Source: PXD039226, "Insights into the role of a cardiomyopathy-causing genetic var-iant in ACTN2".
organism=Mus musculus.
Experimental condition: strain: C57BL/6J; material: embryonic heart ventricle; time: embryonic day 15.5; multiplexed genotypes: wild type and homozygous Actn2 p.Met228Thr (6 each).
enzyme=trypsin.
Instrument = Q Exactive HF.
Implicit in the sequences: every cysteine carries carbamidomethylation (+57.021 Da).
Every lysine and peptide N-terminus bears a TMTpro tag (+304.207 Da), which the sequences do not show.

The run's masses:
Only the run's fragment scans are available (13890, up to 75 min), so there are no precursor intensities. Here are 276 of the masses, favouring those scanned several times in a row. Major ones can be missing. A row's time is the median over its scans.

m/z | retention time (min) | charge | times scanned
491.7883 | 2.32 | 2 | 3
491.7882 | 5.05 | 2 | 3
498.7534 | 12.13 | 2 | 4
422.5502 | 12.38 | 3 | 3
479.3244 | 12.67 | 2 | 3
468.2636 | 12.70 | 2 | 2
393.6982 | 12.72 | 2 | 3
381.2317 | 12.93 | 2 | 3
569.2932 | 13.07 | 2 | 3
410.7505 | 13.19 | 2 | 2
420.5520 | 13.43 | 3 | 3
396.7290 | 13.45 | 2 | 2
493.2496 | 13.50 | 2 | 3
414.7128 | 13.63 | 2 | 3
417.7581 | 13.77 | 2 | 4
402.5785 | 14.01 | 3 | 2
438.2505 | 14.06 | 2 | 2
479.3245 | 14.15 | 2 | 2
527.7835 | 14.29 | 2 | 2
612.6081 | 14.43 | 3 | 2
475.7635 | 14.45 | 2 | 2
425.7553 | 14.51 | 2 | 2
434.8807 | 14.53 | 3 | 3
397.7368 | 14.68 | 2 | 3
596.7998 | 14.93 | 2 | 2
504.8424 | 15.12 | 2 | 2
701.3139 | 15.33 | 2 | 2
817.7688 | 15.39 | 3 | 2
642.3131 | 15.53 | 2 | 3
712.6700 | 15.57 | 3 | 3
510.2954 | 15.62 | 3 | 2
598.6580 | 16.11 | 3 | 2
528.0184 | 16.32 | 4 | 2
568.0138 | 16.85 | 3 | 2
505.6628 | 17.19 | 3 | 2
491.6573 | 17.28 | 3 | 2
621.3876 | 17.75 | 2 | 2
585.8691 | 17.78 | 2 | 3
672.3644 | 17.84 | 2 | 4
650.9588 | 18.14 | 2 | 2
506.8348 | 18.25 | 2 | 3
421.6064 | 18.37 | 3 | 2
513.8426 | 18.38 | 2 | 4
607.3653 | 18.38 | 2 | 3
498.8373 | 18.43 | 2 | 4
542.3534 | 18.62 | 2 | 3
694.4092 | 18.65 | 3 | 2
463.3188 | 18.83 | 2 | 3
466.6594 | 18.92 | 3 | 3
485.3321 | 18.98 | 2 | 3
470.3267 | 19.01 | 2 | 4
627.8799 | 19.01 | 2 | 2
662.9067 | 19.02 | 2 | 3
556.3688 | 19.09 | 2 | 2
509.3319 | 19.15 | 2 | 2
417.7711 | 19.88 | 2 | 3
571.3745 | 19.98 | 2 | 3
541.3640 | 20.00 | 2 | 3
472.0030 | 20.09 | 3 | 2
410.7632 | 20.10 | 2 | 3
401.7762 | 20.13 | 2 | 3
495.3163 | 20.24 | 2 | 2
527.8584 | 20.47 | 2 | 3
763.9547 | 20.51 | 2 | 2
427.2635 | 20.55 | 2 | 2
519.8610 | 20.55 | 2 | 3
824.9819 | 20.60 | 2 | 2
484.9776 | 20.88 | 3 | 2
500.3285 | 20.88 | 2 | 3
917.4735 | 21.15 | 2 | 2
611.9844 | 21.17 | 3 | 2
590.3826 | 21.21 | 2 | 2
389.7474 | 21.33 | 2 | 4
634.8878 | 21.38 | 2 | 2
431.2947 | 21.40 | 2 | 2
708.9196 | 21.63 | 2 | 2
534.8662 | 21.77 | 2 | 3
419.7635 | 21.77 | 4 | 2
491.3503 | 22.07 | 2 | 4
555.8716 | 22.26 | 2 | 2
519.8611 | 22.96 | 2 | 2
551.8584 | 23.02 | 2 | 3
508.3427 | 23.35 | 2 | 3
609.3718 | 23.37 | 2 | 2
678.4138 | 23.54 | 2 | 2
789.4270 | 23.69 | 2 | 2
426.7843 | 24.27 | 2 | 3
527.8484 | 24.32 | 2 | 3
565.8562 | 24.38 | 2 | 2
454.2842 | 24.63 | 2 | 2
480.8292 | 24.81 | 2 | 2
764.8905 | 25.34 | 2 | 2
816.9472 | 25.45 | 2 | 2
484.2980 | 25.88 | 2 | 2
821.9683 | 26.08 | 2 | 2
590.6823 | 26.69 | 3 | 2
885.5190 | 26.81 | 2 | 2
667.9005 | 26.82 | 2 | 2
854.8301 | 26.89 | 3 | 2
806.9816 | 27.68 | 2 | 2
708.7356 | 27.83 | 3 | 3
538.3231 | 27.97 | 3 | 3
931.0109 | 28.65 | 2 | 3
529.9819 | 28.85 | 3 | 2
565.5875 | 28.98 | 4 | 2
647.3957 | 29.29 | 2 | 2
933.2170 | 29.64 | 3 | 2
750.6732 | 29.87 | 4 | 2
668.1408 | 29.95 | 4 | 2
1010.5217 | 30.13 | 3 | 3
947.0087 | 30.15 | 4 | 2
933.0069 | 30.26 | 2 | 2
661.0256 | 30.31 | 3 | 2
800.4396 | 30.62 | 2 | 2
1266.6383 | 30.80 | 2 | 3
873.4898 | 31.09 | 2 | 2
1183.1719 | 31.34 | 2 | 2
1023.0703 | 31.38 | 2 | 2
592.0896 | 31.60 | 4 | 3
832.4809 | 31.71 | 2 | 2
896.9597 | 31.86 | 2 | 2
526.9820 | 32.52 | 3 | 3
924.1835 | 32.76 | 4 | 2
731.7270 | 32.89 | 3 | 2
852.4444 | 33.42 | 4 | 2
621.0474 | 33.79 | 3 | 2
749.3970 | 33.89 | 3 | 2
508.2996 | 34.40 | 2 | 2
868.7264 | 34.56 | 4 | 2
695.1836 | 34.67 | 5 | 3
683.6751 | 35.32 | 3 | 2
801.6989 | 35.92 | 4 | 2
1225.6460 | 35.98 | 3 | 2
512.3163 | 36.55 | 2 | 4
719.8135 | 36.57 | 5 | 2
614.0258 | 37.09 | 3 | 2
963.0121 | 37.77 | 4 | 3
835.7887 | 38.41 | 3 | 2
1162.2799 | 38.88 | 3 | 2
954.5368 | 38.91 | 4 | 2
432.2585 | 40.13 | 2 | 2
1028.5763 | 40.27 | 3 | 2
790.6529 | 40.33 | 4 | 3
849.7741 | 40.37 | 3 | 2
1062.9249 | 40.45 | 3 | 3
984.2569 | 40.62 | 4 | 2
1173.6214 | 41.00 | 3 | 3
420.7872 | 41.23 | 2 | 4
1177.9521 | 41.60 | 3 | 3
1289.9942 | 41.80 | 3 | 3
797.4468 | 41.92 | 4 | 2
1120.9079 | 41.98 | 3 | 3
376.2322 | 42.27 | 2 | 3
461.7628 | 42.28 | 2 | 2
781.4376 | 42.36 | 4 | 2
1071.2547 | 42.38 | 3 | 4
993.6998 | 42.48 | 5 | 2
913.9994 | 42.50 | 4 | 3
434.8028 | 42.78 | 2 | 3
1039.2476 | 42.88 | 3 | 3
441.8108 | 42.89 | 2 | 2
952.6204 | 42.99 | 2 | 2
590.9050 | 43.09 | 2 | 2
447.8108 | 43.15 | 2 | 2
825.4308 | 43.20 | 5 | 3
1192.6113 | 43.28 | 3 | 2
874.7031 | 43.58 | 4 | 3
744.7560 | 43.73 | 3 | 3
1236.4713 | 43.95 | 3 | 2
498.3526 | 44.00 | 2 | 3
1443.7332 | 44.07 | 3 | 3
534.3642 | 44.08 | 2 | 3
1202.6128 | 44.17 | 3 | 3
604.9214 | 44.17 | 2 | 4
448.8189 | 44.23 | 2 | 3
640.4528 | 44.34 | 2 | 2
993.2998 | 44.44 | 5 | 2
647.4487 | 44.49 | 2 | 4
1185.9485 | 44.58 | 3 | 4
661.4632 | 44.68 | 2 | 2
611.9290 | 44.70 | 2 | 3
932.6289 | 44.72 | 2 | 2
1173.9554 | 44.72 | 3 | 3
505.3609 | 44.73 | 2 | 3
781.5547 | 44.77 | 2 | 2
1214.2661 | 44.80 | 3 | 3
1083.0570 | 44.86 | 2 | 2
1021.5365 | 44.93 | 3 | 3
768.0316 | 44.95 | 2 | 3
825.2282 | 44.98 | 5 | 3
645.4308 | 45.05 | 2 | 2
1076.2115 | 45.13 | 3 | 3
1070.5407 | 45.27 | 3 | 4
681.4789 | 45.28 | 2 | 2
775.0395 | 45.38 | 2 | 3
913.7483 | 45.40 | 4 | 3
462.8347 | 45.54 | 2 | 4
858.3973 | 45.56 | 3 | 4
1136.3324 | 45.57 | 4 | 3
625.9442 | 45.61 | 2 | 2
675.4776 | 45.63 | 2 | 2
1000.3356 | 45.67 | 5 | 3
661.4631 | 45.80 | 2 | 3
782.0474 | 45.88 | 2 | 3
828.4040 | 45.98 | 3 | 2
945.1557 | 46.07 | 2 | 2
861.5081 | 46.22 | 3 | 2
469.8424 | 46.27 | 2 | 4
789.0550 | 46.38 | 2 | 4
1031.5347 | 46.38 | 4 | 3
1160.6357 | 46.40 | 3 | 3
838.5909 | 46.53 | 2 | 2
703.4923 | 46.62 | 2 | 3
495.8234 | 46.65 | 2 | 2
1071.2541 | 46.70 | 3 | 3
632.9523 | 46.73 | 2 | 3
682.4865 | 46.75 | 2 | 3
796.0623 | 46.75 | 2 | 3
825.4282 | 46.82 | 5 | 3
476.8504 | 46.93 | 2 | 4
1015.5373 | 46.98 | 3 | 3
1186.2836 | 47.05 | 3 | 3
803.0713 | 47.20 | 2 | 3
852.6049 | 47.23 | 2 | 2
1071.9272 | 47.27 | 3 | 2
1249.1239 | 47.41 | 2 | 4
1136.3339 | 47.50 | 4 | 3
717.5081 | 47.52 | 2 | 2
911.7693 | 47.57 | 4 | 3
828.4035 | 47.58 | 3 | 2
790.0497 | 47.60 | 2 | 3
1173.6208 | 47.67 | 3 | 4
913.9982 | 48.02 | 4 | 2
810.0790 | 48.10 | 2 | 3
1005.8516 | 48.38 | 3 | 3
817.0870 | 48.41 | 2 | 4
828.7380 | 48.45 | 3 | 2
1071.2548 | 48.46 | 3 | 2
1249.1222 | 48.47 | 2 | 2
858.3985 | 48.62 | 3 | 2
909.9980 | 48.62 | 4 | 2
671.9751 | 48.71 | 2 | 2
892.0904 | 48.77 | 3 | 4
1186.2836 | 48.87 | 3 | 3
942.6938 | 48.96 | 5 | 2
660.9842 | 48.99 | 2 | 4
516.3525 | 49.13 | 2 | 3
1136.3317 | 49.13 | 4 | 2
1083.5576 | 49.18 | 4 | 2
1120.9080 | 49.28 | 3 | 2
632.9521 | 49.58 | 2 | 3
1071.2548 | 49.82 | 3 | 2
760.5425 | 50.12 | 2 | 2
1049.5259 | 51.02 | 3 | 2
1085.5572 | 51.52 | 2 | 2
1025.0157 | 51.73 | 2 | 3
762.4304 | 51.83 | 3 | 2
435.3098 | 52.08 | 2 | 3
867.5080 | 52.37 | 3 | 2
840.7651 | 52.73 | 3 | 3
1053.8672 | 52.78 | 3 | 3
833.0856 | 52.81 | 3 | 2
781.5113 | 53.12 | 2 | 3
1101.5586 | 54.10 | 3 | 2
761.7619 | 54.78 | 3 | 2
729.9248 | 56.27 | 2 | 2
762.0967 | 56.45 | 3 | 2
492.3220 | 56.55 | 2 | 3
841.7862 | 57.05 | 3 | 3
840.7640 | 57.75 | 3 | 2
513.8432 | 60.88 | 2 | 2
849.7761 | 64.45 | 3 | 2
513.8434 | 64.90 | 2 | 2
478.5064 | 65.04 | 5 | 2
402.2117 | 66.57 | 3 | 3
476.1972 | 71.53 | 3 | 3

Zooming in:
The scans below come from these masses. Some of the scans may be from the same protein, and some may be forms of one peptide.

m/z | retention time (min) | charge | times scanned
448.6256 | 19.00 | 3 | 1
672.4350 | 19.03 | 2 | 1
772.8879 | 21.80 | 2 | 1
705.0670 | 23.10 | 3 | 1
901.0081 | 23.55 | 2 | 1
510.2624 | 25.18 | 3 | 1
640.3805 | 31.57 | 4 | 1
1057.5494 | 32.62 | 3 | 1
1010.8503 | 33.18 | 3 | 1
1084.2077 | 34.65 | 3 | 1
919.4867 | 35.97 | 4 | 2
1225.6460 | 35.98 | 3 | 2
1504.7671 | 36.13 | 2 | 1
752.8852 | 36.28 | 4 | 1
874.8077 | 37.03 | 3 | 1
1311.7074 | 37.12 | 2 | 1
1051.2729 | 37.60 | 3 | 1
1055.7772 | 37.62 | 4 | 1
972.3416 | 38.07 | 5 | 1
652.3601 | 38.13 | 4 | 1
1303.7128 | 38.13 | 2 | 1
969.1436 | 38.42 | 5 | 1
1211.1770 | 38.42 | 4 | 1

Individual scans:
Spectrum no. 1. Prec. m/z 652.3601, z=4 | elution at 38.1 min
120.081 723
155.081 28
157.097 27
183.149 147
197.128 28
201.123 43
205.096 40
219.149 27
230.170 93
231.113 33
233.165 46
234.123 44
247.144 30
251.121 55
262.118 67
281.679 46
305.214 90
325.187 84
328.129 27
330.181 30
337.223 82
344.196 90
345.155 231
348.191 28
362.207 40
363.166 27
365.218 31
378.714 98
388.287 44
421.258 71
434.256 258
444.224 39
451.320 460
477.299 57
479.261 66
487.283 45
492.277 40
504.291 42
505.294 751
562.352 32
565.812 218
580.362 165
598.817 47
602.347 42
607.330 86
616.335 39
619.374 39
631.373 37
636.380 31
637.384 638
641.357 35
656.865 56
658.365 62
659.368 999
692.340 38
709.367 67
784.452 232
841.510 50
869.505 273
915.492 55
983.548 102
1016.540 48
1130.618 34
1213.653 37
Peak identities: immonium F (120.081), internal-PG (155.081), internal-TV (201.123), internal-FG (205.096), internal-VF-CO (219.149), internal-NF-CO (234.123), internal-VF (247.144), internal-NF (262.118), y2-H2O++ (281.679), tag ion (305.214), internal-PIN (325.187), internal-FTV-H2O (330.181), internal-FLT-H2O (344.196), internal-NFT-H2O (345.155), internal-FTV (348.191), internal-FLT (362.207), internal-NFT (363.166), internal-PGPI (365.218), b1 (434.256), y1 (451.320), a2 (477.299), internal-PGPIN (479.261), b2-H2O (487.283), b2 (505.294), y2-H2O (562.352), y2 (580.362), b3 (602.347), y3-H2O (619.374), a4 (631.373), y3 (637.384), b4-H2O (641.357), b4 (659.368), y4 (784.452), a6 (841.510), b6 (869.505), y5 (915.492), b7 (983.548), y6 (1016.540), b8 (1130.618), b9-H2O (1213.653)
Top hit: EAPGPINFTVFLTMFGEK 0.99
Protein: Myosin regulatory light chain 2, ventricular/cardiac muscle isoform (Myl2, P51667) (or a close relative)

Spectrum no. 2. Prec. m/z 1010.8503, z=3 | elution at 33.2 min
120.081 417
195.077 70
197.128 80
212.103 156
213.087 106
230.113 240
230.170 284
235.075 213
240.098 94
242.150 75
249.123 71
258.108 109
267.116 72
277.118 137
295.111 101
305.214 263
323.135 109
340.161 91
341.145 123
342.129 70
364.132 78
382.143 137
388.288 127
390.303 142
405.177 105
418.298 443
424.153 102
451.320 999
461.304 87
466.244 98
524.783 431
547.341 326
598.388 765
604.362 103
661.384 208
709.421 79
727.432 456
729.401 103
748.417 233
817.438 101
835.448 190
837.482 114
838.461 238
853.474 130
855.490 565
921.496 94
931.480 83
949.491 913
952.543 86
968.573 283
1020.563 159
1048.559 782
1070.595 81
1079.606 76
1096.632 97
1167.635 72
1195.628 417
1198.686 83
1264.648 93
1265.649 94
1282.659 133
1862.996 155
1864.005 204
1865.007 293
Peak identities: immonium F (120.081), internal-QT-H2O (212.103), internal-QT (230.113), internal-SM[+15.9949] (235.075), internal-EQ-H2O (240.098), internal-QI (242.150), internal-FE-CO (249.123), internal-EQ (258.108), internal-M[+15.9949]F-CO (267.116), internal-FE (277.118), internal-M[+15.9949]F (295.111), tag ion (305.214), internal-FSM[+15.9949]-H2O (364.132), internal-FSM[+15.9949] (382.143), a1 (390.303), internal-FEQ (405.177), b1 (418.298), internal-M[+15.9949]FE (424.153), y1 (451.320), b2 (547.341), y2 (598.388), b3 (604.362), b4 (661.384), y3-H2O (709.421), y3 (727.432), b5 (748.417), b6-H2O (817.438), b6 (835.448), y4-H2O (837.482), y4-NH3 (838.461), y4 (855.490), a7 (921.496), b7-H2O (931.480), b7 (949.491), y5 (968.573), a8 (1020.563), b8 (1048.559), y6-NH3 (1079.606), y6 (1096.632), a9 (1167.635), b9 (1195.628), b10-H2O (1264.648), b10-H2O 13C (1265.649), b10 (1282.659)
Top hit: IEGGSSNVFSM[+15.9949]FEQTQIQEFK 0.99
Protein: Myosin regulatory light chain 2, ventricular/cardiac muscle isoform (Myl2, P51667)

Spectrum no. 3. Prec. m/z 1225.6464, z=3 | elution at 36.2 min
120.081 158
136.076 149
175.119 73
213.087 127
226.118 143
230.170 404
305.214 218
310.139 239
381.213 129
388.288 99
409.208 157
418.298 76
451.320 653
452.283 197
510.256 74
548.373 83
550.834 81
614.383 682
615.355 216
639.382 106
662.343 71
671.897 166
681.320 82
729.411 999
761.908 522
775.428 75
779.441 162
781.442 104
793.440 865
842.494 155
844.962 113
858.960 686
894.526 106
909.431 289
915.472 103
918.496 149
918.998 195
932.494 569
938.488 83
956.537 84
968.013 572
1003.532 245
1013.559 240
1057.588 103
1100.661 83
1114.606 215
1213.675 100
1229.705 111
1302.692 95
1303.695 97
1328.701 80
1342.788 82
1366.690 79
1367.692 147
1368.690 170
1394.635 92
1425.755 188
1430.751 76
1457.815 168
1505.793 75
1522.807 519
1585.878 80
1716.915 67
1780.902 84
Peak identities: immonium F (120.081), immonium Y (136.076), internal-PD (213.087), tag ion (305.214), internal-PPD (310.139), internal-PPDV (409.208), y1 (451.320), b1 (452.283), internal-PPDVT (510.256), b4++ (550.834), y2 (614.383), b5++ (615.355), b6++ (671.897), y3 (729.411), y11++ (761.908), b8++ (793.440), y4 (842.494), b9++ (858.960), b10++ (932.494), y5 (956.537), b11++ (968.013), b12++ (1003.532), y6 (1013.559), b4 (1100.661), y7 (1114.606), y8 (1213.675), b5 (1229.705), y9 (1328.701), b6 (1342.788), y10 (1425.755), b7 (1457.815), y11-NH3 (1505.793), y11 (1522.807), b8 (1585.878), b9 (1716.915)
Top hit: FSKEEIDQMFAAFPPDVTGNLDYK 0.99
Protein: Myosin regulatory light chain 2, ventricular/cardiac muscle isoform (Myl2, P51667)

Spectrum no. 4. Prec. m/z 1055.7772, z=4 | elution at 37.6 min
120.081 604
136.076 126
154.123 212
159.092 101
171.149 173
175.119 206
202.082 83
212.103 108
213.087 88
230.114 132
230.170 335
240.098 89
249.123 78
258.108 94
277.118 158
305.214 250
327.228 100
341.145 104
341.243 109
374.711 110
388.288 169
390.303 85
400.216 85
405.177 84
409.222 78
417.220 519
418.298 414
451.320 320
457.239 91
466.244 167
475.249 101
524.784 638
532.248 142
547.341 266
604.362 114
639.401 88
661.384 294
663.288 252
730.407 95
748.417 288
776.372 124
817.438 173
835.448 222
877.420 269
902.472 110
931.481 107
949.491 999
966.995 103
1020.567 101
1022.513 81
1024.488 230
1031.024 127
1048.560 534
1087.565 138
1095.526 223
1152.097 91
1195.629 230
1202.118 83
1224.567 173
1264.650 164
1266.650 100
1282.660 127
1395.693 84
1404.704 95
Against scan 2, this peptide measures about 1189.55 Da heavier. Recurring here: that scan's b3, b4, b5, b6, b7, b8, b9 and b10.
Peak identities: immonium F (120.081), y1 (175.119), internal-SN (202.082), internal-QT-H2O (212.103), internal-QT (230.114), internal-EQ-H2O (240.098), internal-FT (249.123), internal-EQ (258.108), internal-FE (277.118), tag ion (305.214), a1 (390.303), internal-FEQ (405.177), y3 (417.220), b1 (418.298), y4 (532.248), b2 (547.341), b3 (604.362), b4 (661.384), y5 (663.288), b5-H2O (730.407), b5 (748.417), y6 (776.372), b6-H2O (817.438), b6 (835.448), y7 (877.420), y12++ (902.472), b7-H2O (931.481), b7 (949.491), y13++ (966.995), a8 (1020.567), y14-NH3++ (1022.513), y8 (1024.488), y14++ (1031.024), b8 (1048.560), y15++ (1087.565), y9 (1095.526), b9 (1195.629), y17++ (1202.118), y10 (1224.567), b10-H2O (1264.650), b10 (1282.660), b11-H2O (1395.693)
Top hit: IEGGSSNVFSMFEQTQIQEFKEAFTIMDQNR 0.99
Protein: Myosin regulatory light chain 2, ventricular/cardiac muscle isoform (Myl2, P51667)

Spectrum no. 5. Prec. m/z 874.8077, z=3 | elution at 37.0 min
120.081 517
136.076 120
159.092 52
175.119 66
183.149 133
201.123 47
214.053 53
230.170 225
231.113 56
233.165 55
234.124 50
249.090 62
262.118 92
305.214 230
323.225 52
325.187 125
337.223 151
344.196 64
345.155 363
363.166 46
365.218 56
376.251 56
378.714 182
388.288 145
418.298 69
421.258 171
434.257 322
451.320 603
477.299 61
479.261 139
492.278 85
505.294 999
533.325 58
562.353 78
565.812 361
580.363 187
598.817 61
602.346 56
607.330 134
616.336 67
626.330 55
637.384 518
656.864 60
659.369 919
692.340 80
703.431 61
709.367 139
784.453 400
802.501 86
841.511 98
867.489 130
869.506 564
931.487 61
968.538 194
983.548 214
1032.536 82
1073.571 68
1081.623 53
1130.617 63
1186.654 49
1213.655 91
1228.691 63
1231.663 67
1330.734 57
Against scan 1, this peptide measures about 15.99 Da heavier. Recurring here: scan 1's b4, b6, b7, b8, y1, y2, y3 and y4. Moved by the same mass: that scan's y5 to 931.487, y6 to 1032.536.
Peak identities: immonium F (120.081), internal-TV (201.123), internal-NF-CO (234.124), internal-TM[+15.9949] (249.090), internal-NF (262.118), tag ion (305.214), internal-PIN (325.187), internal-NFT-H2O (345.155), internal-NFT (363.166), internal-PGPI (365.218), b1 (434.257), y1 (451.320), a2 (477.299), internal-PGPIN (479.261), b2 (505.294), y2-H2O (562.353), y2 (580.363), b3 (602.346), internal-PGPINF (626.330), y3 (637.384), b4 (659.369), y4 (784.453), a6 (841.511), y5-CH4SO (867.489), b6 (869.506), y5 (931.487), y6-CH4SO (968.538), b7 (983.548), y6 (1032.536), y7-CH4SO (1081.623), b8 (1130.617), b9-H2O (1213.655), y8-CH4SO (1228.691), b9 (1231.663), b10 (1330.734)
Top hit: EAPGPINFTVFLTM[+15.9949]FGEK 0.99
Protein: Myosin regulatory light chain 2, ventricular/cardiac muscle isoform (Myl2, P51667) (or a close relative)

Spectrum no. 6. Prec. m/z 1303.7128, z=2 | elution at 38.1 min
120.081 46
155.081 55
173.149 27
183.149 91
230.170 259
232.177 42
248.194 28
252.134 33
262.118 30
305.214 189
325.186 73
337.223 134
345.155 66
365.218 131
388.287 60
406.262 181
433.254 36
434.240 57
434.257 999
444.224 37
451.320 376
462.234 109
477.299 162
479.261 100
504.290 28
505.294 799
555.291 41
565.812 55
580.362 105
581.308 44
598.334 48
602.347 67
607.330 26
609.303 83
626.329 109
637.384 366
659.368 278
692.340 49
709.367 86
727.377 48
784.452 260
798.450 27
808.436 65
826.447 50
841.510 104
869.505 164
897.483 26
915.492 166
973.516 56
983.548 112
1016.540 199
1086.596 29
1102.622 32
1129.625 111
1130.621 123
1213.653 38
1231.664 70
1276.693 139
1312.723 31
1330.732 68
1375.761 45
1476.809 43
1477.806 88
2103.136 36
Same neutral mass as scan 1, in a different charge state and at about the same time. The peaks in common include that scan's b7, b8, y1, y2, y3, y4, y5 and y6.
Peak identities: immonium F (120.081), internal-PG (155.081), internal-PGP (252.134), internal-NF (262.118), tag ion (305.214), internal-PIN (325.186), internal-PGPI (365.218), a1 (406.262), b1 (434.257), y1 (451.320), internal-NFTV (462.234), a2 (477.299), internal-PGPIN (479.261), b2 (505.294), y2 (580.362), b3 (602.347), internal-PGPINF (626.329), y3 (637.384), b4 (659.368), y4 (784.452), a6 (841.510), b6 (869.505), y5-H2O (897.483), y5 (915.492), b7 (983.548), y6 (1016.540), a8 (1102.622), y7 (1129.625), b8 (1130.621), b9-H2O (1213.653), b9 (1231.664), y8 (1276.693), b10-H2O (1312.723), b10 (1330.732), y9 (1375.761), y10 (1476.809), b11 (1477.806)
Top hit: EAPGPINFTVFLTMFGEK 0.99
Protein: Myosin regulatory light chain 2, ventricular/cardiac muscle isoform (Myl2, P51667) (or a close relative)

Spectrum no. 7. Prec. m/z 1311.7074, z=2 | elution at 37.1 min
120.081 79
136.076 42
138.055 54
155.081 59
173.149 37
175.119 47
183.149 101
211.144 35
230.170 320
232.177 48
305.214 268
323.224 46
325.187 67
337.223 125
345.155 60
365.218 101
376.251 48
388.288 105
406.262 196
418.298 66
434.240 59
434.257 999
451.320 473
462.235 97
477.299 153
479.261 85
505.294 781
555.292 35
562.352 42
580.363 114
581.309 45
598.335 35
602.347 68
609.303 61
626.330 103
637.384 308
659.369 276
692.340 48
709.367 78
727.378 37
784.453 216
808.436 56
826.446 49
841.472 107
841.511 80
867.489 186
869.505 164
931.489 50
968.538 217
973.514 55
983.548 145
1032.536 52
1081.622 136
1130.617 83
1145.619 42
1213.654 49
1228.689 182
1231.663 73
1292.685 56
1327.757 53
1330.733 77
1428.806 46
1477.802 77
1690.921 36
The same neutral mass as scan 5, at another charge and at about the same time. The peaks in common include scan 5's b9, b10, y1, y2, y3, y4, y5 and y6.
Peak identities: immonium F (120.081), internal-PG (155.081), internal-PI-CO (183.149), internal-PI (211.144), tag ion (305.214), internal-PIN (325.187), internal-PGPI (365.218), a1 (406.262), b1 (434.257), y1 (451.320), internal-NFTV (462.235), a2 (477.299), internal-PGPIN (479.261), b2 (505.294), y2-H2O (562.352), y2 (580.363), b3 (602.347), internal-PGPINF (626.330), y3 (637.384), b4 (659.369), y4 (784.453), a6 (841.511), y5-CH4SO (867.489), b6 (869.505), y5 (931.489), y6-CH4SO (968.538), b7 (983.548), y6 (1032.536), y7-CH4SO (1081.622), b8 (1130.617), y7 (1145.619), b9-H2O (1213.654), y8-CH4SO (1228.689), b9 (1231.663), y8 (1292.685), y9-CH4SO (1327.757), b10 (1330.733), y10-CH4SO (1428.806), b11 (1477.802)
Top hit: EAPGPINFTVFLTM[+15.9949]FGEK 0.99
Protein: Myosin regulatory light chain 2, ventricular/cardiac muscle isoform (Myl2, P51667) (or a close relative)

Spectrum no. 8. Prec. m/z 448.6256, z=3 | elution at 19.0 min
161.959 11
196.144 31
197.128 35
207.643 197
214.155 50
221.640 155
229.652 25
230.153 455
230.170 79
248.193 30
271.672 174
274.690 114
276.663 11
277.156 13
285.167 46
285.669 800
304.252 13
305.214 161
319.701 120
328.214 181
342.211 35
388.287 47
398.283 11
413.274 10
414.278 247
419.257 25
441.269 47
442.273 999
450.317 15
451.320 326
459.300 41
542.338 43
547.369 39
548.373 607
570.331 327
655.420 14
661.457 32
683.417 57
Peak identities: y2++ (274.690), tag ion (305.214), b4++ (342.211), y1 (451.320), y2 (548.373), a4 (655.420), y3 (661.457), b4 (683.417)
Top hit: GLHALPK 0.85
Protein: Slit homolog 3 protein (Slit3, Q9WVB4)

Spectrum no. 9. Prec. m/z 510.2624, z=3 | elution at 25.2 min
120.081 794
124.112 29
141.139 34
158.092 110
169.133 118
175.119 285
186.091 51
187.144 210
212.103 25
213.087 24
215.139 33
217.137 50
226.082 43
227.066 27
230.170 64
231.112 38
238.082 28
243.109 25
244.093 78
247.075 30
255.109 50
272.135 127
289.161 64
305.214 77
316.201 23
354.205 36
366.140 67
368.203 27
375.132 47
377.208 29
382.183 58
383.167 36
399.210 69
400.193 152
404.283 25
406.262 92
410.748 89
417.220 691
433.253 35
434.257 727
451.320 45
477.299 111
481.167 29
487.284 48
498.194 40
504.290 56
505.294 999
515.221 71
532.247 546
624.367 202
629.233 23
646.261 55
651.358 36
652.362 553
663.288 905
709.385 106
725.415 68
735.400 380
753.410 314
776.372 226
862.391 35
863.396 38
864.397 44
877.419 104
Relative to scan 4, this peptide measures about 2691.31 Da lighter. Recurring here: scan 4's y1, y3, y4, y5, y6 and y7.
Peak identities: immonium F (120.081), y1-NH3 (158.092), y1 (175.119), internal-TI-CO (187.144), internal-TI (215.139), internal-QN (243.109), internal-DQ (244.093), internal-MD (247.075), y2-NH3 (272.135), y2 (289.161), tag ion (305.214), internal-MDQ (375.132), y3-H2O (399.210), y3-NH3 (400.193), a1 (406.262), y3 (417.220), b1 (434.257), a2 (477.299), b2-H2O (487.284), b2 (505.294), y4-NH3 (515.221), y4 (532.247), a3 (624.367), y5-NH3 (646.261), b3 (652.362), y5 (663.288), a4 (725.415), b4-H2O (735.400), b4 (753.410), y6 (776.372), y7 (877.419)
Top hit: EAFTIMDQNR 0.99
Protein: Myosin regulatory light chain 2, ventricular/cardiac muscle isoform (Myl2, P51667) (or a close relative)

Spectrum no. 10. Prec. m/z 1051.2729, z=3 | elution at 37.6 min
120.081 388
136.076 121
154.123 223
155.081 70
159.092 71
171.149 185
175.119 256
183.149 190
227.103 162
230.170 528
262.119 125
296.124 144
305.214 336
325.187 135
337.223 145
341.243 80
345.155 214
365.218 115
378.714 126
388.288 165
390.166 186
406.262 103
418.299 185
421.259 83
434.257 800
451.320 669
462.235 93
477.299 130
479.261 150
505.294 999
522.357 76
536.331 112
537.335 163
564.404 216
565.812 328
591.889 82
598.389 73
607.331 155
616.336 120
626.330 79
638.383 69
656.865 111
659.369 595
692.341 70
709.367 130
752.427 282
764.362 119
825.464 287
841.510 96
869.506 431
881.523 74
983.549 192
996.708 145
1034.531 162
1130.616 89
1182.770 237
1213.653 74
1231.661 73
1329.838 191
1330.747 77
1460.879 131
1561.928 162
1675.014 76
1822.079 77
Relative to scan 1, this peptide measures about 545.39 Da heavier. Recurring here: scan 1's b1, b2, b4, b6, b7, b8 and y1. Moved by the same mass: that scan's y3 to 1182.770 (y5 here), y4 to 1329.838 (y6 here), y5 to 1460.879 (y7 here), y6 to 1561.928 (y8 here).
Peak identities: immonium F (120.081), internal-PG (155.081), internal-NF (262.119), tag ion (305.214), internal-PIN (325.187), internal-PGPI (365.218), a1 (406.262), b1 (434.257), y1 (451.320), internal-NFTV (462.235), a2 (477.299), internal-PGPIN (479.261), b2 (505.294), y2 (564.404), y5++ (591.889), internal-PGPINF (626.330), b4 (659.369), a6 (841.510), b6 (869.506), b7 (983.549), y3 (996.708), b8 (1130.616), y5 (1182.770), b9-H2O (1213.653), b9 (1231.661), y6 (1329.838), y7 (1460.879), y8 (1561.928), y9 (1675.014), y10 (1822.079)
Top hit: EAPGPINFTVFLTMFGEKLK 0.99
Protein: Myosin regulatory light chain 2, ventricular/cardiac muscle isoform (Myl2, P51667) (or a close relative)

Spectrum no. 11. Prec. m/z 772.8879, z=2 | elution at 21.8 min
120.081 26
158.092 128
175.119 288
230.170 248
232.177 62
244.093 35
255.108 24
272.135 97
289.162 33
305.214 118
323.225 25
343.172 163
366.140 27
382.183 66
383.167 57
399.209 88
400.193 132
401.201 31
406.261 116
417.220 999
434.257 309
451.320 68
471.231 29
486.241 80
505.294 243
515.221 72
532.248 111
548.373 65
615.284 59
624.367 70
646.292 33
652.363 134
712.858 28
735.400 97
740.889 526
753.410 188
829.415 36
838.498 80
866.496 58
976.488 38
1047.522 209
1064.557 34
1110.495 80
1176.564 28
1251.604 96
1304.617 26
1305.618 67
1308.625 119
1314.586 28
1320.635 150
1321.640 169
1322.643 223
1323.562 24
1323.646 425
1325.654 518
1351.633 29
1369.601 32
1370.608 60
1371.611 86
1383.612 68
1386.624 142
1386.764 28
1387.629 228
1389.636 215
Compared with scan 9, the neutral mass is about 16.00 Da heavier. Shared peaks include scan 9's b1, b2, b3, b4, y1, y2, y3 and y4.
Peak identities: immonium F (120.081), y1-NH3 (158.092), y1 (175.119), y2-NH3 (272.135), y2 (289.162), tag ion (305.214), y3-H2O (399.209), y3-NH3 (400.193), a1 (406.261), y3 (417.220), b1 (434.257), b2 (505.294), y4-NH3 (515.221), y4 (532.248), y5-CH4SO (615.284), a3 (624.367), b3 (652.363), b4-H2O (735.400), precursor-CH4SO++ (740.889), b4 (753.410), y7-CH4SO (829.415), a5 (838.498), b5 (866.496), y8-CH4SO (976.488), y9-CH4SO (1047.522), b7-CH4SO (1064.557)
Top hit: EAFTIM[+15.9949]DQNR 0.99
Protein: Myosin regulatory light chain 2, ventricular/cardiac muscle isoform (Myl2, P51667) (or a close relative)

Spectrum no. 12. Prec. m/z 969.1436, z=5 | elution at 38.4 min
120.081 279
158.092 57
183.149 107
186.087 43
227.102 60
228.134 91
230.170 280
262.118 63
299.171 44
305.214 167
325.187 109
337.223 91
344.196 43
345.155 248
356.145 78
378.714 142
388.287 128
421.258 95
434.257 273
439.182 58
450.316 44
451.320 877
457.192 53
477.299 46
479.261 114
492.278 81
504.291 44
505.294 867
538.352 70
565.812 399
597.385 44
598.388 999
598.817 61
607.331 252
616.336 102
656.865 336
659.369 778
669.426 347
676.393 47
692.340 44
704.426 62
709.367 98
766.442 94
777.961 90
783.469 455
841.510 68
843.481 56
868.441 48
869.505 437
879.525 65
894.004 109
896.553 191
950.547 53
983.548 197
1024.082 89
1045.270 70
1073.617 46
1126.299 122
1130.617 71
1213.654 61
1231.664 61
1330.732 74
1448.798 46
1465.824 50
Compared with scan 10, this peptide measures about 1689.88 Da heavier. Recurring here: that scan's b1, b2, b4, b6, b7, b8, b9 and y1.
Peak identities: immonium F (120.081), internal-NA-CO (158.092), internal-NA (186.087), internal-PE (227.102), internal-IN (228.134), internal-NF (262.118), internal-LNA (299.171), tag ion (305.214), internal-PIN (325.187), internal-PEE (356.145), b1 (434.257), y1 (451.320), internal-PEET (457.192), a2 (477.299), internal-PGPIN (479.261), b2 (505.294), y2 (598.388), b4 (659.369), y3 (669.426), internal-KGAD (676.393), y4-NH3 (766.442), y4 (783.469), a6 (841.510), b6 (869.505), y5-NH3 (879.525), y5 (896.553), b7 (983.548), b20+++ (1045.270), b23+++ (1126.299), b8 (1130.617), b9-H2O (1213.654), b9 (1231.664), b10 (1330.732), y10-NH3 (1448.798), y10 (1465.824)
Top hit: EAPGPINFTVFLTMFGEKLKGADPEETILNAFK 0.90
Protein: Myosin regulatory light chain 2, ventricular/cardiac muscle isoform (Myl2, P51667)

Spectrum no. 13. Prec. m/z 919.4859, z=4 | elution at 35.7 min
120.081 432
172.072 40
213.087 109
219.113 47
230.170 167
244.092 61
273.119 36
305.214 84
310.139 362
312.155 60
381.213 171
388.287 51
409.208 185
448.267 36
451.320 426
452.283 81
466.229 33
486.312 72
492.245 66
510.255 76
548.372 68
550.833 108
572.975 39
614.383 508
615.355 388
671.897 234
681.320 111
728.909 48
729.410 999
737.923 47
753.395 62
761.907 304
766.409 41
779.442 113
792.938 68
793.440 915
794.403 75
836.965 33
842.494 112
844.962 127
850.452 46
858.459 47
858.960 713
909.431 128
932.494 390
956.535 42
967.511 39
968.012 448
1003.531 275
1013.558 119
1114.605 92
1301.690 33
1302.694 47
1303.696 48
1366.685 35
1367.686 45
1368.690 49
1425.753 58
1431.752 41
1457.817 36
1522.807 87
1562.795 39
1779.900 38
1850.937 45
Same neutral mass as scan 3, in a different charge state and at about the same time. Recurring here: that scan's y3, y4, y5, y6, y7, y10, y11 and y11++.
Peak identities: immonium F (120.081), internal-GN (172.072), internal-PD (213.087), internal-FA (219.113), internal-DQ (244.092), internal-TGN (273.119), tag ion (305.214), internal-PPD (310.139), internal-PDV (312.155), internal-PPDV (409.208), y1 (451.320), b1 (452.283), b3++ (486.312), internal-PPDVT (510.255), b4++ (550.833), y2 (614.383), b5++ (615.355), b6++ (671.897), y3 (729.410), y11-NH3++ (753.395), y11++ (761.907), b8++ (793.440), y4 (842.494), b9-NH3++ (850.452), b9++ (858.960), b10++ (932.494), y5 (956.535), b11++ (968.012), b12++ (1003.531), y6 (1013.558), y7 (1114.605), y10 (1425.753), b7 (1457.817), y11 (1522.807)
Top hit: FSKEEIDQMFAAFPPDVTGNLDYK 0.99
Protein: Myosin regulatory light chain 2, ventricular/cardiac muscle isoform (Myl2, P51667)

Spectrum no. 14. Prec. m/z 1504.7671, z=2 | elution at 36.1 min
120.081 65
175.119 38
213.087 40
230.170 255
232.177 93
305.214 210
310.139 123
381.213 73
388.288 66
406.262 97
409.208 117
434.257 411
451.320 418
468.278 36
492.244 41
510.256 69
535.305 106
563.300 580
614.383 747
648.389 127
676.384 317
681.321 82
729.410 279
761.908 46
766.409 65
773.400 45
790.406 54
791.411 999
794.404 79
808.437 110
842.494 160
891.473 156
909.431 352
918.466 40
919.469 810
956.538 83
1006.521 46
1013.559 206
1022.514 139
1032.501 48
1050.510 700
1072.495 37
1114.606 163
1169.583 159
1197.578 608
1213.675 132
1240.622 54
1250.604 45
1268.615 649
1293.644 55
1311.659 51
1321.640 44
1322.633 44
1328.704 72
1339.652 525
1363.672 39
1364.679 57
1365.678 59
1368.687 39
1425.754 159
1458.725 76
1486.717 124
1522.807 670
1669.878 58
Against scan 13, the neutral mass is about 666.39 Da lighter. Recurring here: that scan's y3, y4, y5, y6, y7, y10, y11 and y11++. Shifted by that mass: that scan's b7 to 791.411 (b4 here).
Peak identities: immonium F (120.081), internal-PD (213.087), tag ion (305.214), internal-PPD (310.139), a1 (406.262), internal-PPDV (409.208), b1 (434.257), y1 (451.320), internal-PPDVT (510.256), a2 (535.305), b2 (563.300), y2 (614.383), a3 (648.389), b3 (676.384), y3 (729.410), y11++ (761.908), b4-H2O (773.400), b4 (791.411), y4 (842.494), a5 (891.473), b5 (919.469), y5 (956.538), y6 (1013.559), a6 (1022.514), b6-H2O (1032.501), b6 (1050.510), y7 (1114.606), a7 (1169.583), b7 (1197.578), y8 (1213.675), a8 (1240.622), b8-H2O (1250.604), b8 (1268.615), a9 (1311.659), b9-H2O (1321.640), b9-NH3 (1322.633), y9 (1328.704), b9 (1339.652), y10 (1425.754), a10 (1458.725), b10 (1486.717), y11 (1522.807), y12 (1669.878)
Top hit: EEIDQMFAAFPPDVTGNLDYK 0.99
Protein: Myosin regulatory light chain 2, ventricular/cardiac muscle isoform (Myl2, P51667)

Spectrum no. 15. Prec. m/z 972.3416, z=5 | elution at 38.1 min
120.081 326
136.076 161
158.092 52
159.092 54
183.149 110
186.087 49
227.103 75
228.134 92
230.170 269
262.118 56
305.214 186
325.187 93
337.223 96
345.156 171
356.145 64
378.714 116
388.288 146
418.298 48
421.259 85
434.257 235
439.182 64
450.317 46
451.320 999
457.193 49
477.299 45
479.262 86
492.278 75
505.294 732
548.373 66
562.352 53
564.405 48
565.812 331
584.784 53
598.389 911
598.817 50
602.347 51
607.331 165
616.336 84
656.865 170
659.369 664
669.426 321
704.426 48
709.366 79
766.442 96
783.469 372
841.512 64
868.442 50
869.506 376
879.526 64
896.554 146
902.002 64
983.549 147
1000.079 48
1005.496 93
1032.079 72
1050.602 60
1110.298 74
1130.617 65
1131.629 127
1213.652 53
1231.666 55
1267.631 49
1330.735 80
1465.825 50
Against scan 12, the neutral mass is about 15.99 Da heavier. Shared peaks include scan 12's b9, b10, y1, y2, y3, y4, y5 and y10. Shifted by that mass, divided by the ion's charge: that scan's b20+++ to 1050.602, b23+++ to 1131.629.
Peak identities: immonium F (120.081), internal-NA-CO (158.092), internal-NA (186.087), internal-PE (227.103), internal-IN (228.134), internal-NF (262.118), tag ion (305.214), internal-PIN (325.187), internal-PEE (356.145), b1 (434.257), y1 (451.320), internal-PEET (457.193), a2 (477.299), internal-PGPIN (479.262), b2 (505.294), internal-EK (562.352), y2 (598.389), b3 (602.347), b4 (659.369), y3 (669.426), y4-NH3 (766.442), y4 (783.469), a6 (841.512), b6 (869.506), y5-NH3 (879.526), y5 (896.554), b7 (983.549), b20+++ (1050.602), b8 (1130.617), b23+++ (1131.629), b9-H2O (1213.652), b9 (1231.666), b10 (1330.735), y10 (1465.825)
Top hit: EAPGPINFTVFLTM[+15.9949]FGEKLKGADPEETILNAFK 0.99
Protein: Myosin regulatory light chain 2, ventricular/cardiac muscle isoform (Myl2, P51667)

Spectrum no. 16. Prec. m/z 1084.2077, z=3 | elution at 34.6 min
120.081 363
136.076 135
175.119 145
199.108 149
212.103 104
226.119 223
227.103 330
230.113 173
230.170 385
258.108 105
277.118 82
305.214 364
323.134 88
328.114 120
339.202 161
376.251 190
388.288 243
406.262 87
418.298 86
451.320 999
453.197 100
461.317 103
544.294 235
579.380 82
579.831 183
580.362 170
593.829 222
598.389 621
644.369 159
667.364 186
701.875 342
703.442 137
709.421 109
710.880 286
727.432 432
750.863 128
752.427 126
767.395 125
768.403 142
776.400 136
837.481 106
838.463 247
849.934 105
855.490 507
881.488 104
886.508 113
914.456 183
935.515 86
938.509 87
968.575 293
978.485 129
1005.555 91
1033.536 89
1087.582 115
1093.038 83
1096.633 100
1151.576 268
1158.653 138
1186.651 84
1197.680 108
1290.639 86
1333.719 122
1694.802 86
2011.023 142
Peak identities: immonium F (120.081), internal-QT-H2O (212.103), internal-QT (230.113), internal-EQ (258.108), internal-FE (277.118), tag ion (305.214), y1 (451.320), b1 (461.317), b8-H3PO4++ (544.294), b9-H3PO4++ (593.829), y2 (598.389), b10-H3PO4++ (667.364), b3 (703.442), y3-H2O (709.421), b11-H3PO4++ (710.880), y3 (727.432), b11-H2O++ (750.863), b12-H3PO4++ (776.400), y4-H2O (837.481), y4-NH3 (838.463), b13-H3PO4++ (849.934), y4 (855.490), b6-H3PO4 (886.508), b14-H3PO4++ (914.456), y5 (968.575), b15-H3PO4++ (978.485), y14++ (1033.536), b8-H3PO4 (1087.582), b17-H3PO4++ (1093.038), y6 (1096.633), b9-H3PO4 (1186.651), y7 (1197.680), b10-H3PO4 (1333.719)
Top hit: RIEGGS[+79.9663]SNVFSMFEQTQIQEFK 0.50; or RIEGGSS[+79.9663]NVFSMFEQTQIQEFK 0.45
Protein: Myosin regulatory light chain 2, ventricular/cardiac muscle isoform (Myl2, P51667)

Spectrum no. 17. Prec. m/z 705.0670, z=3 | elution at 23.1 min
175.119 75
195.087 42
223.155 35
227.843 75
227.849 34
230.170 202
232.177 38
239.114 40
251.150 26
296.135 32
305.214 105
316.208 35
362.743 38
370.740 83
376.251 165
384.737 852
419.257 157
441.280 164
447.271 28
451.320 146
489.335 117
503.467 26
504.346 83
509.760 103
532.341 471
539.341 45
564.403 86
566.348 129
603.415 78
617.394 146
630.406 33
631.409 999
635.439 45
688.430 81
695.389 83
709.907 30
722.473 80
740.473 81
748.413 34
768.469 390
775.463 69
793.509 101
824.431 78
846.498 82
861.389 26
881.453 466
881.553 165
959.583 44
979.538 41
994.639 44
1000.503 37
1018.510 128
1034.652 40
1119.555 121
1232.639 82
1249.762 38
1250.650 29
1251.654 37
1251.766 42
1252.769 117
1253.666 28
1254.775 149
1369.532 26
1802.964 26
Peak identities: internal-HG (195.087), internal-HI-CO (223.155), internal-TH (239.114), internal-HI (251.150), internal-THG (296.135), tag ion (305.214), b4++ (384.737), b1 (419.257), b5++ (441.280), a2 (504.346), y6++ (509.760), b2 (532.341), b7-H2O++ (539.341), y2 (566.348), a3 (603.415), b3 (631.409), y3 (695.389), b10++ (709.907), a4 (740.473), internal-GEEK (748.413), b4 (768.469), y4 (824.431), y5 (881.453), b5 (881.553), b6 (994.639), y6-H2O (1000.503), y6 (1018.510), y7 (1119.555), y8 (1232.639)
Top hit: NLVHIITHGEEKD 0.99
Protein: Myosin regulatory light chain 2, ventricular/cardiac muscle isoform (Myl2, P51667)

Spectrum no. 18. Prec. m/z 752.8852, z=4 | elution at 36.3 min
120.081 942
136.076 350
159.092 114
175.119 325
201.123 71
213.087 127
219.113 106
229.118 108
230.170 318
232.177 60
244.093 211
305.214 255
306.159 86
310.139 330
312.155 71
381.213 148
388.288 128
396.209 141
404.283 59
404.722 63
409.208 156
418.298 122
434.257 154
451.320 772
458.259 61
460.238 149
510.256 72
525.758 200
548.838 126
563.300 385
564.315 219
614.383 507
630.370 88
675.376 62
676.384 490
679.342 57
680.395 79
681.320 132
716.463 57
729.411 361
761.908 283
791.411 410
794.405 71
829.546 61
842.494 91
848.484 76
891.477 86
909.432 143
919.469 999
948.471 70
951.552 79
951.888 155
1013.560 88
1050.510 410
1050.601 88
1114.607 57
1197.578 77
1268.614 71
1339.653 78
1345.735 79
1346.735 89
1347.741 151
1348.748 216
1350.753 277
Same neutral mass as scan 14, in a different charge state and at about the same time. Recurring here: that scan's b9, y1, y2, y3, y4, y6, y7 and y11++.
Peak identities: immonium F (120.081), immonium Y (136.076), internal-VT (201.123), internal-PD (213.087), internal-FA (219.113), internal-ID (229.118), internal-DQ (244.093), tag ion (305.214), internal-PPD (310.139), internal-PDV (312.155), internal-PPDV (409.208), b1 (434.257), y1 (451.320), internal-PPDVT (510.256), b2 (563.300), y2 (614.383), b3 (676.384), y3 (729.411), y11++ (761.908), b4 (791.411), y4 (842.494), a5 (891.477), b5 (919.469), y6 (1013.560), b6 (1050.510), y7 (1114.607), b7 (1197.578), b8 (1268.614), b9 (1339.653)
Top hit: EEIDQMFAAFPPDVTGNLDYK 0.99
Protein: Myosin regulatory light chain 2, ventricular/cardiac muscle isoform (Myl2, P51667)

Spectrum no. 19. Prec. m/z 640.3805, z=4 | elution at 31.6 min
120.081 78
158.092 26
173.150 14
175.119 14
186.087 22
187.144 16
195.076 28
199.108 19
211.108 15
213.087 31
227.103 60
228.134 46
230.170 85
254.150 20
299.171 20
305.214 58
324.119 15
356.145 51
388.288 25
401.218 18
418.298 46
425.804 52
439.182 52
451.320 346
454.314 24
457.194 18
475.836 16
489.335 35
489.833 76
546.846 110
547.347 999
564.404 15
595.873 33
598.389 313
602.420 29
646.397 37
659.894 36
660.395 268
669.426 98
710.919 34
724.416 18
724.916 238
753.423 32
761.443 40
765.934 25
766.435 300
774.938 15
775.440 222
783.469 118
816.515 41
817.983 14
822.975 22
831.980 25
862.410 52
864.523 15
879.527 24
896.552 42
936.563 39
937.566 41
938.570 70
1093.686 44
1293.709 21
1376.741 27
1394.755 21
Compared with scan 12, the neutral mass is about 2283.19 Da lighter. The peaks in common include scan 12's y1, y2, y3, y4 and y5.
Peak identities: immonium F (120.081), internal-NA-CO (158.092), internal-NA (186.087), internal-PE-CO (199.108), internal-DP (213.087), internal-PE (227.103), internal-LN (228.134), internal-LNA (299.171), tag ion (305.214), internal-PEE (356.145), b1 (418.298), b2++ (425.804), y1 (451.320), b3++ (454.314), internal-PEET (457.194), b4++ (489.833), y7-H2O++ (546.846), b5++ (547.347), b6++ (595.873), y2 (598.389), b7++ (660.395), y3 (669.426), y10-H2O++ (724.416), b8++ (724.916), y4-NH3 (766.435), b9++ (775.440), y4 (783.469), b10-H2O++ (822.975), b10++ (831.980), y5-NH3 (879.527), y5 (896.552), b5 (1093.686)
Top hit: LKGADPEETILNAFK 0.99
Protein: Myosin regulatory light chain 2, ventricular/cardiac muscle isoform (Myl2, P51667)

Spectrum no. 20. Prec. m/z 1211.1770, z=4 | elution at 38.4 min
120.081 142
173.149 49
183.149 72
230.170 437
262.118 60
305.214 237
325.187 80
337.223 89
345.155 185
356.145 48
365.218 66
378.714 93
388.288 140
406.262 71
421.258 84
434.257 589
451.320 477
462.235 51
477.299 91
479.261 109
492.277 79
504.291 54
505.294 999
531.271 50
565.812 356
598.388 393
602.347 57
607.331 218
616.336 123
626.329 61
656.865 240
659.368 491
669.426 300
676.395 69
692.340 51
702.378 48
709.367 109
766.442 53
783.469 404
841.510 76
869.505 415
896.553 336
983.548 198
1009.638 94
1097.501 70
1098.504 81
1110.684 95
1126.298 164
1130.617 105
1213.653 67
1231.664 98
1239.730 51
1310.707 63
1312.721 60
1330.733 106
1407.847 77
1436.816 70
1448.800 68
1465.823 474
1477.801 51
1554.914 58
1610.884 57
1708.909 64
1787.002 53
Same neutral mass as scan 12, in a different charge state and at about the same time. Shared peaks include that scan's b10, b23+++, y1, y2, y3, y4, y5 and y10.
Peak identities: immonium F (120.081), internal-NF (262.118), tag ion (305.214), internal-PIN (325.187), internal-PEE (356.145), internal-PGPI (365.218), a1 (406.262), b1 (434.257), y1 (451.320), internal-NFTV (462.235), a2 (477.299), internal-PGPIN (479.261), b2 (505.294), y2 (598.388), b3 (602.347), internal-PGPINF (626.329), b4 (659.368), y3 (669.426), internal-KGAD (676.395), y4-NH3 (766.442), y4 (783.469), a6 (841.510), b6 (869.505), y5 (896.553), b7 (983.548), y6 (1009.638), y7 (1110.684), b23+++ (1126.298), b8 (1130.617), b9-H2O (1213.653), b9 (1231.664), y8 (1239.730), b10-H2O (1312.721), b10 (1330.733), y10-NH3 (1448.800), y10 (1465.823), b11 (1477.801), y13 (1708.909)
Top hit: EAPGPINFTVFLTMFGEKLKGADPEETILNAFK 0.99
Protein: Myosin regulatory light chain 2, ventricular/cardiac muscle isoform (Myl2, P51667)

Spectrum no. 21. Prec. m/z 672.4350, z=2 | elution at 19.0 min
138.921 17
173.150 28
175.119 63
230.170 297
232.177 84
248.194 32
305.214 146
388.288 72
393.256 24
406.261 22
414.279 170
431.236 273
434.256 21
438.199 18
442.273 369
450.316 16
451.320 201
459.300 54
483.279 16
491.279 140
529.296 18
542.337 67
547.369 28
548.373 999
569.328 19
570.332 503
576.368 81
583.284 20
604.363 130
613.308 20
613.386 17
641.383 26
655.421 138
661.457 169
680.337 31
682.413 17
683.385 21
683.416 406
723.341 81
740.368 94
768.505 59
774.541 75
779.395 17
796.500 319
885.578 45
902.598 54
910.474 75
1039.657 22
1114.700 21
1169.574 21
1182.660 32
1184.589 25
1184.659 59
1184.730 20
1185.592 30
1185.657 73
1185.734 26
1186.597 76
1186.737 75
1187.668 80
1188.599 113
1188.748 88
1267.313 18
The same neutral mass as scan 8, in a different charge state and at about the same time. Recurring here: that scan's b4, y1, y2 and y3.
Peak identities: tag ion (305.214), y1 (451.320), y2 (548.373), a4 (655.421), y3 (661.457), b4 (683.416), a5 (768.505), b5 (796.500)
Top hit: GLHALPK 0.75
Protein: Slit homolog 3 protein (Slit3, Q9WVB4), if the peptide is right
Probable co-eluting peptide: EGIPPDQQR (2+, m/z 672.36): y1 (175.119), y3 (431.236), b2 (491.279), b3 (604.363), y6 (740.368), y8 (910.474)

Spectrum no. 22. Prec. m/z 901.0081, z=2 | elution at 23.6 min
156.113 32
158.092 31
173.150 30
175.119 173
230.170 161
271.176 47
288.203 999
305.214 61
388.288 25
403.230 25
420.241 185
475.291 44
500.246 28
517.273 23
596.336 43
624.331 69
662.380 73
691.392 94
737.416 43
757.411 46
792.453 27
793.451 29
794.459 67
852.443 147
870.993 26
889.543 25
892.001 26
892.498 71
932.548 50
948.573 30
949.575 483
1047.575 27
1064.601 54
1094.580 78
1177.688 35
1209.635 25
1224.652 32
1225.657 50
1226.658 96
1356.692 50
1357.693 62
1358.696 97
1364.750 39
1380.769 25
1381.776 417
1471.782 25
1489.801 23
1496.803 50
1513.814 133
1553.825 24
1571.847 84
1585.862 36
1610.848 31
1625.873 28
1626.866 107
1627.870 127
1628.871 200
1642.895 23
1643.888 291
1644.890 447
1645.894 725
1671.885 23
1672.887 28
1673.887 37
Peak identities: y1-NH3 (158.092), y1 (175.119), y2-NH3 (271.176), y2 (288.203), tag ion (305.214), y3 (403.230), b1 (420.241), y5++ (475.291), y4-NH3 (500.246), y4 (517.273), a3 (596.336), b3 (624.331), internal-DKN (662.380), y9++ (691.392), b4 (737.416), b8++ (757.411), b5 (852.443), precursor-H2O++ (892.001), precursor-NH3++ (892.498), y5-NH3 (932.548), y5 (949.575), y6-NH3 (1047.575), y6 (1064.601), y7 (1177.688), y9-NH3 (1364.750), b7-H2O (1380.769), y9 (1381.776), b8 (1513.814)
Top hit: DGFIDKNDLR 0.99
Protein: Myosin regulatory light chain 2, ventricular/cardiac muscle isoform (Myl2, P51667)

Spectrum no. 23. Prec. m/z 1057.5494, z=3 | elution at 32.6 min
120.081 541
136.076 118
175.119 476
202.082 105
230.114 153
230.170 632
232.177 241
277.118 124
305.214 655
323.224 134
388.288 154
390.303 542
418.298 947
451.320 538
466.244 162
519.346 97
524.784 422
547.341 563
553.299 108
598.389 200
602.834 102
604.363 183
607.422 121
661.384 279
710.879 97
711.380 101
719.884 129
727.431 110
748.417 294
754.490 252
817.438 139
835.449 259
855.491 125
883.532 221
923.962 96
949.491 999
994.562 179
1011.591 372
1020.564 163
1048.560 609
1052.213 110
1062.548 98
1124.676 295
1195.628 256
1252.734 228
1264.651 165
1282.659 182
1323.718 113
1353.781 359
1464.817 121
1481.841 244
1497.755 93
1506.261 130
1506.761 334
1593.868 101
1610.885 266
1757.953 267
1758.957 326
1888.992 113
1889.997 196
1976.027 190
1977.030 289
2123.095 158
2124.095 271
Relative to scan 2, this peptide measures about 140.10 Da heavier. The peaks in common include that scan's y1, y2, y3 and y4.
Peak identities: immonium F (120.081), tag ion (305.214), y1 (451.320), b8++ (553.299), y2 (598.389), b9++ (602.834), b11-H2O++ (710.879), b11-H2O++ 13C (711.380), b11++ (719.884), y3 (727.431), y4 (855.491)
Top hit: RIEGGSSNVFSMFEQTQIQEFK 0.90
Protein: Myosin regulatory light chain 2, ventricular/cardiac muscle isoform (Myl2, P51667)

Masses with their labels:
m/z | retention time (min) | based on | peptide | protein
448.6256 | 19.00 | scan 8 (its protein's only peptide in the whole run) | GLHALPK | Slit3 (rests on one peptide)
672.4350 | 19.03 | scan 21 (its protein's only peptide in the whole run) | GLHALPK (uncertain) | Slit3, if the peptide is right (rests on one peptide)
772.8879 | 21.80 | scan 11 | EAFTIM[+15.9949]DQNR | Myl2 (or a close relative)
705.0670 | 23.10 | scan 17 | NLVHIITHGEEKD | Myl2
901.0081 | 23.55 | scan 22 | DGFIDKNDLR | Myl2
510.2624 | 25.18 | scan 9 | EAFTIMDQNR | Myl2 (or a close relative)
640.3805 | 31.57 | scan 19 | LKGADPEETILNAFK | Myl2
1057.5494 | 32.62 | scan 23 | RIEGGSSNVFSMFEQTQIQEFK | Myl2
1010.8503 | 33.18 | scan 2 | IEGGSSNVFSM[+15.9949]FEQTQIQEFK | Myl2
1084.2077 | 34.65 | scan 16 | RIEGGS[+79.9663]SNVFSMFEQTQIQEFK (site uncertain) | Myl2
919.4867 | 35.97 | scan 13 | FSKEEIDQMFAAFPPDVTGNLDYK | Myl2
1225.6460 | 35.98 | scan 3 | FSKEEIDQMFAAFPPDVTGNLDYK | Myl2
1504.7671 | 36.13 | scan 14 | EEIDQMFAAFPPDVTGNLDYK | Myl2
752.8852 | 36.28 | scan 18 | EEIDQMFAAFPPDVTGNLDYK | Myl2
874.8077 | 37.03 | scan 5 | EAPGPINFTVFLTM[+15.9949]FGEK | Myl2 (or a close relative)
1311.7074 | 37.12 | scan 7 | EAPGPINFTVFLTM[+15.9949]FGEK | Myl2 (or a close relative)
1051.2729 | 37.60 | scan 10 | EAPGPINFTVFLTMFGEKLK | Myl2 (or a close relative)
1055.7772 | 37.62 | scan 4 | IEGGSSNVFSMFEQTQIQEFKEAFTIMDQNR | Myl2
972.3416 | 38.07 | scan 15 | EAPGPINFTVFLTM[+15.9949]FGEKLKGADPEETILNAFK | Myl2
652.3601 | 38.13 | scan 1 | EAPGPINFTVFLTMFGEK | Myl2 (or a close relative)
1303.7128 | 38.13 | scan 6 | EAPGPINFTVFLTMFGEK | Myl2 (or a close relative)
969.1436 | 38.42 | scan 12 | EAPGPINFTVFLTMFGEKLKGADPEETILNAFK | Myl2
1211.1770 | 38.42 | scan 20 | EAPGPINFTVFLTMFGEKLKGADPEETILNAFK | Myl2

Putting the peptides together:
- Scans 1, 2, 3, 4, 5, 6, 7, 9, 10, 11, 12, 13, 14, 15, 16, 17, 18, 19, 20, 22 and 23: 12 peptides of Myosin regulatory light chain 2, ventricular/cardiac muscle isoform (Myl2, P51667). These scans cover residues 9-50, 72-104 and 130-166 of its 166 residues. 3 of the peptides could also come from a close relative.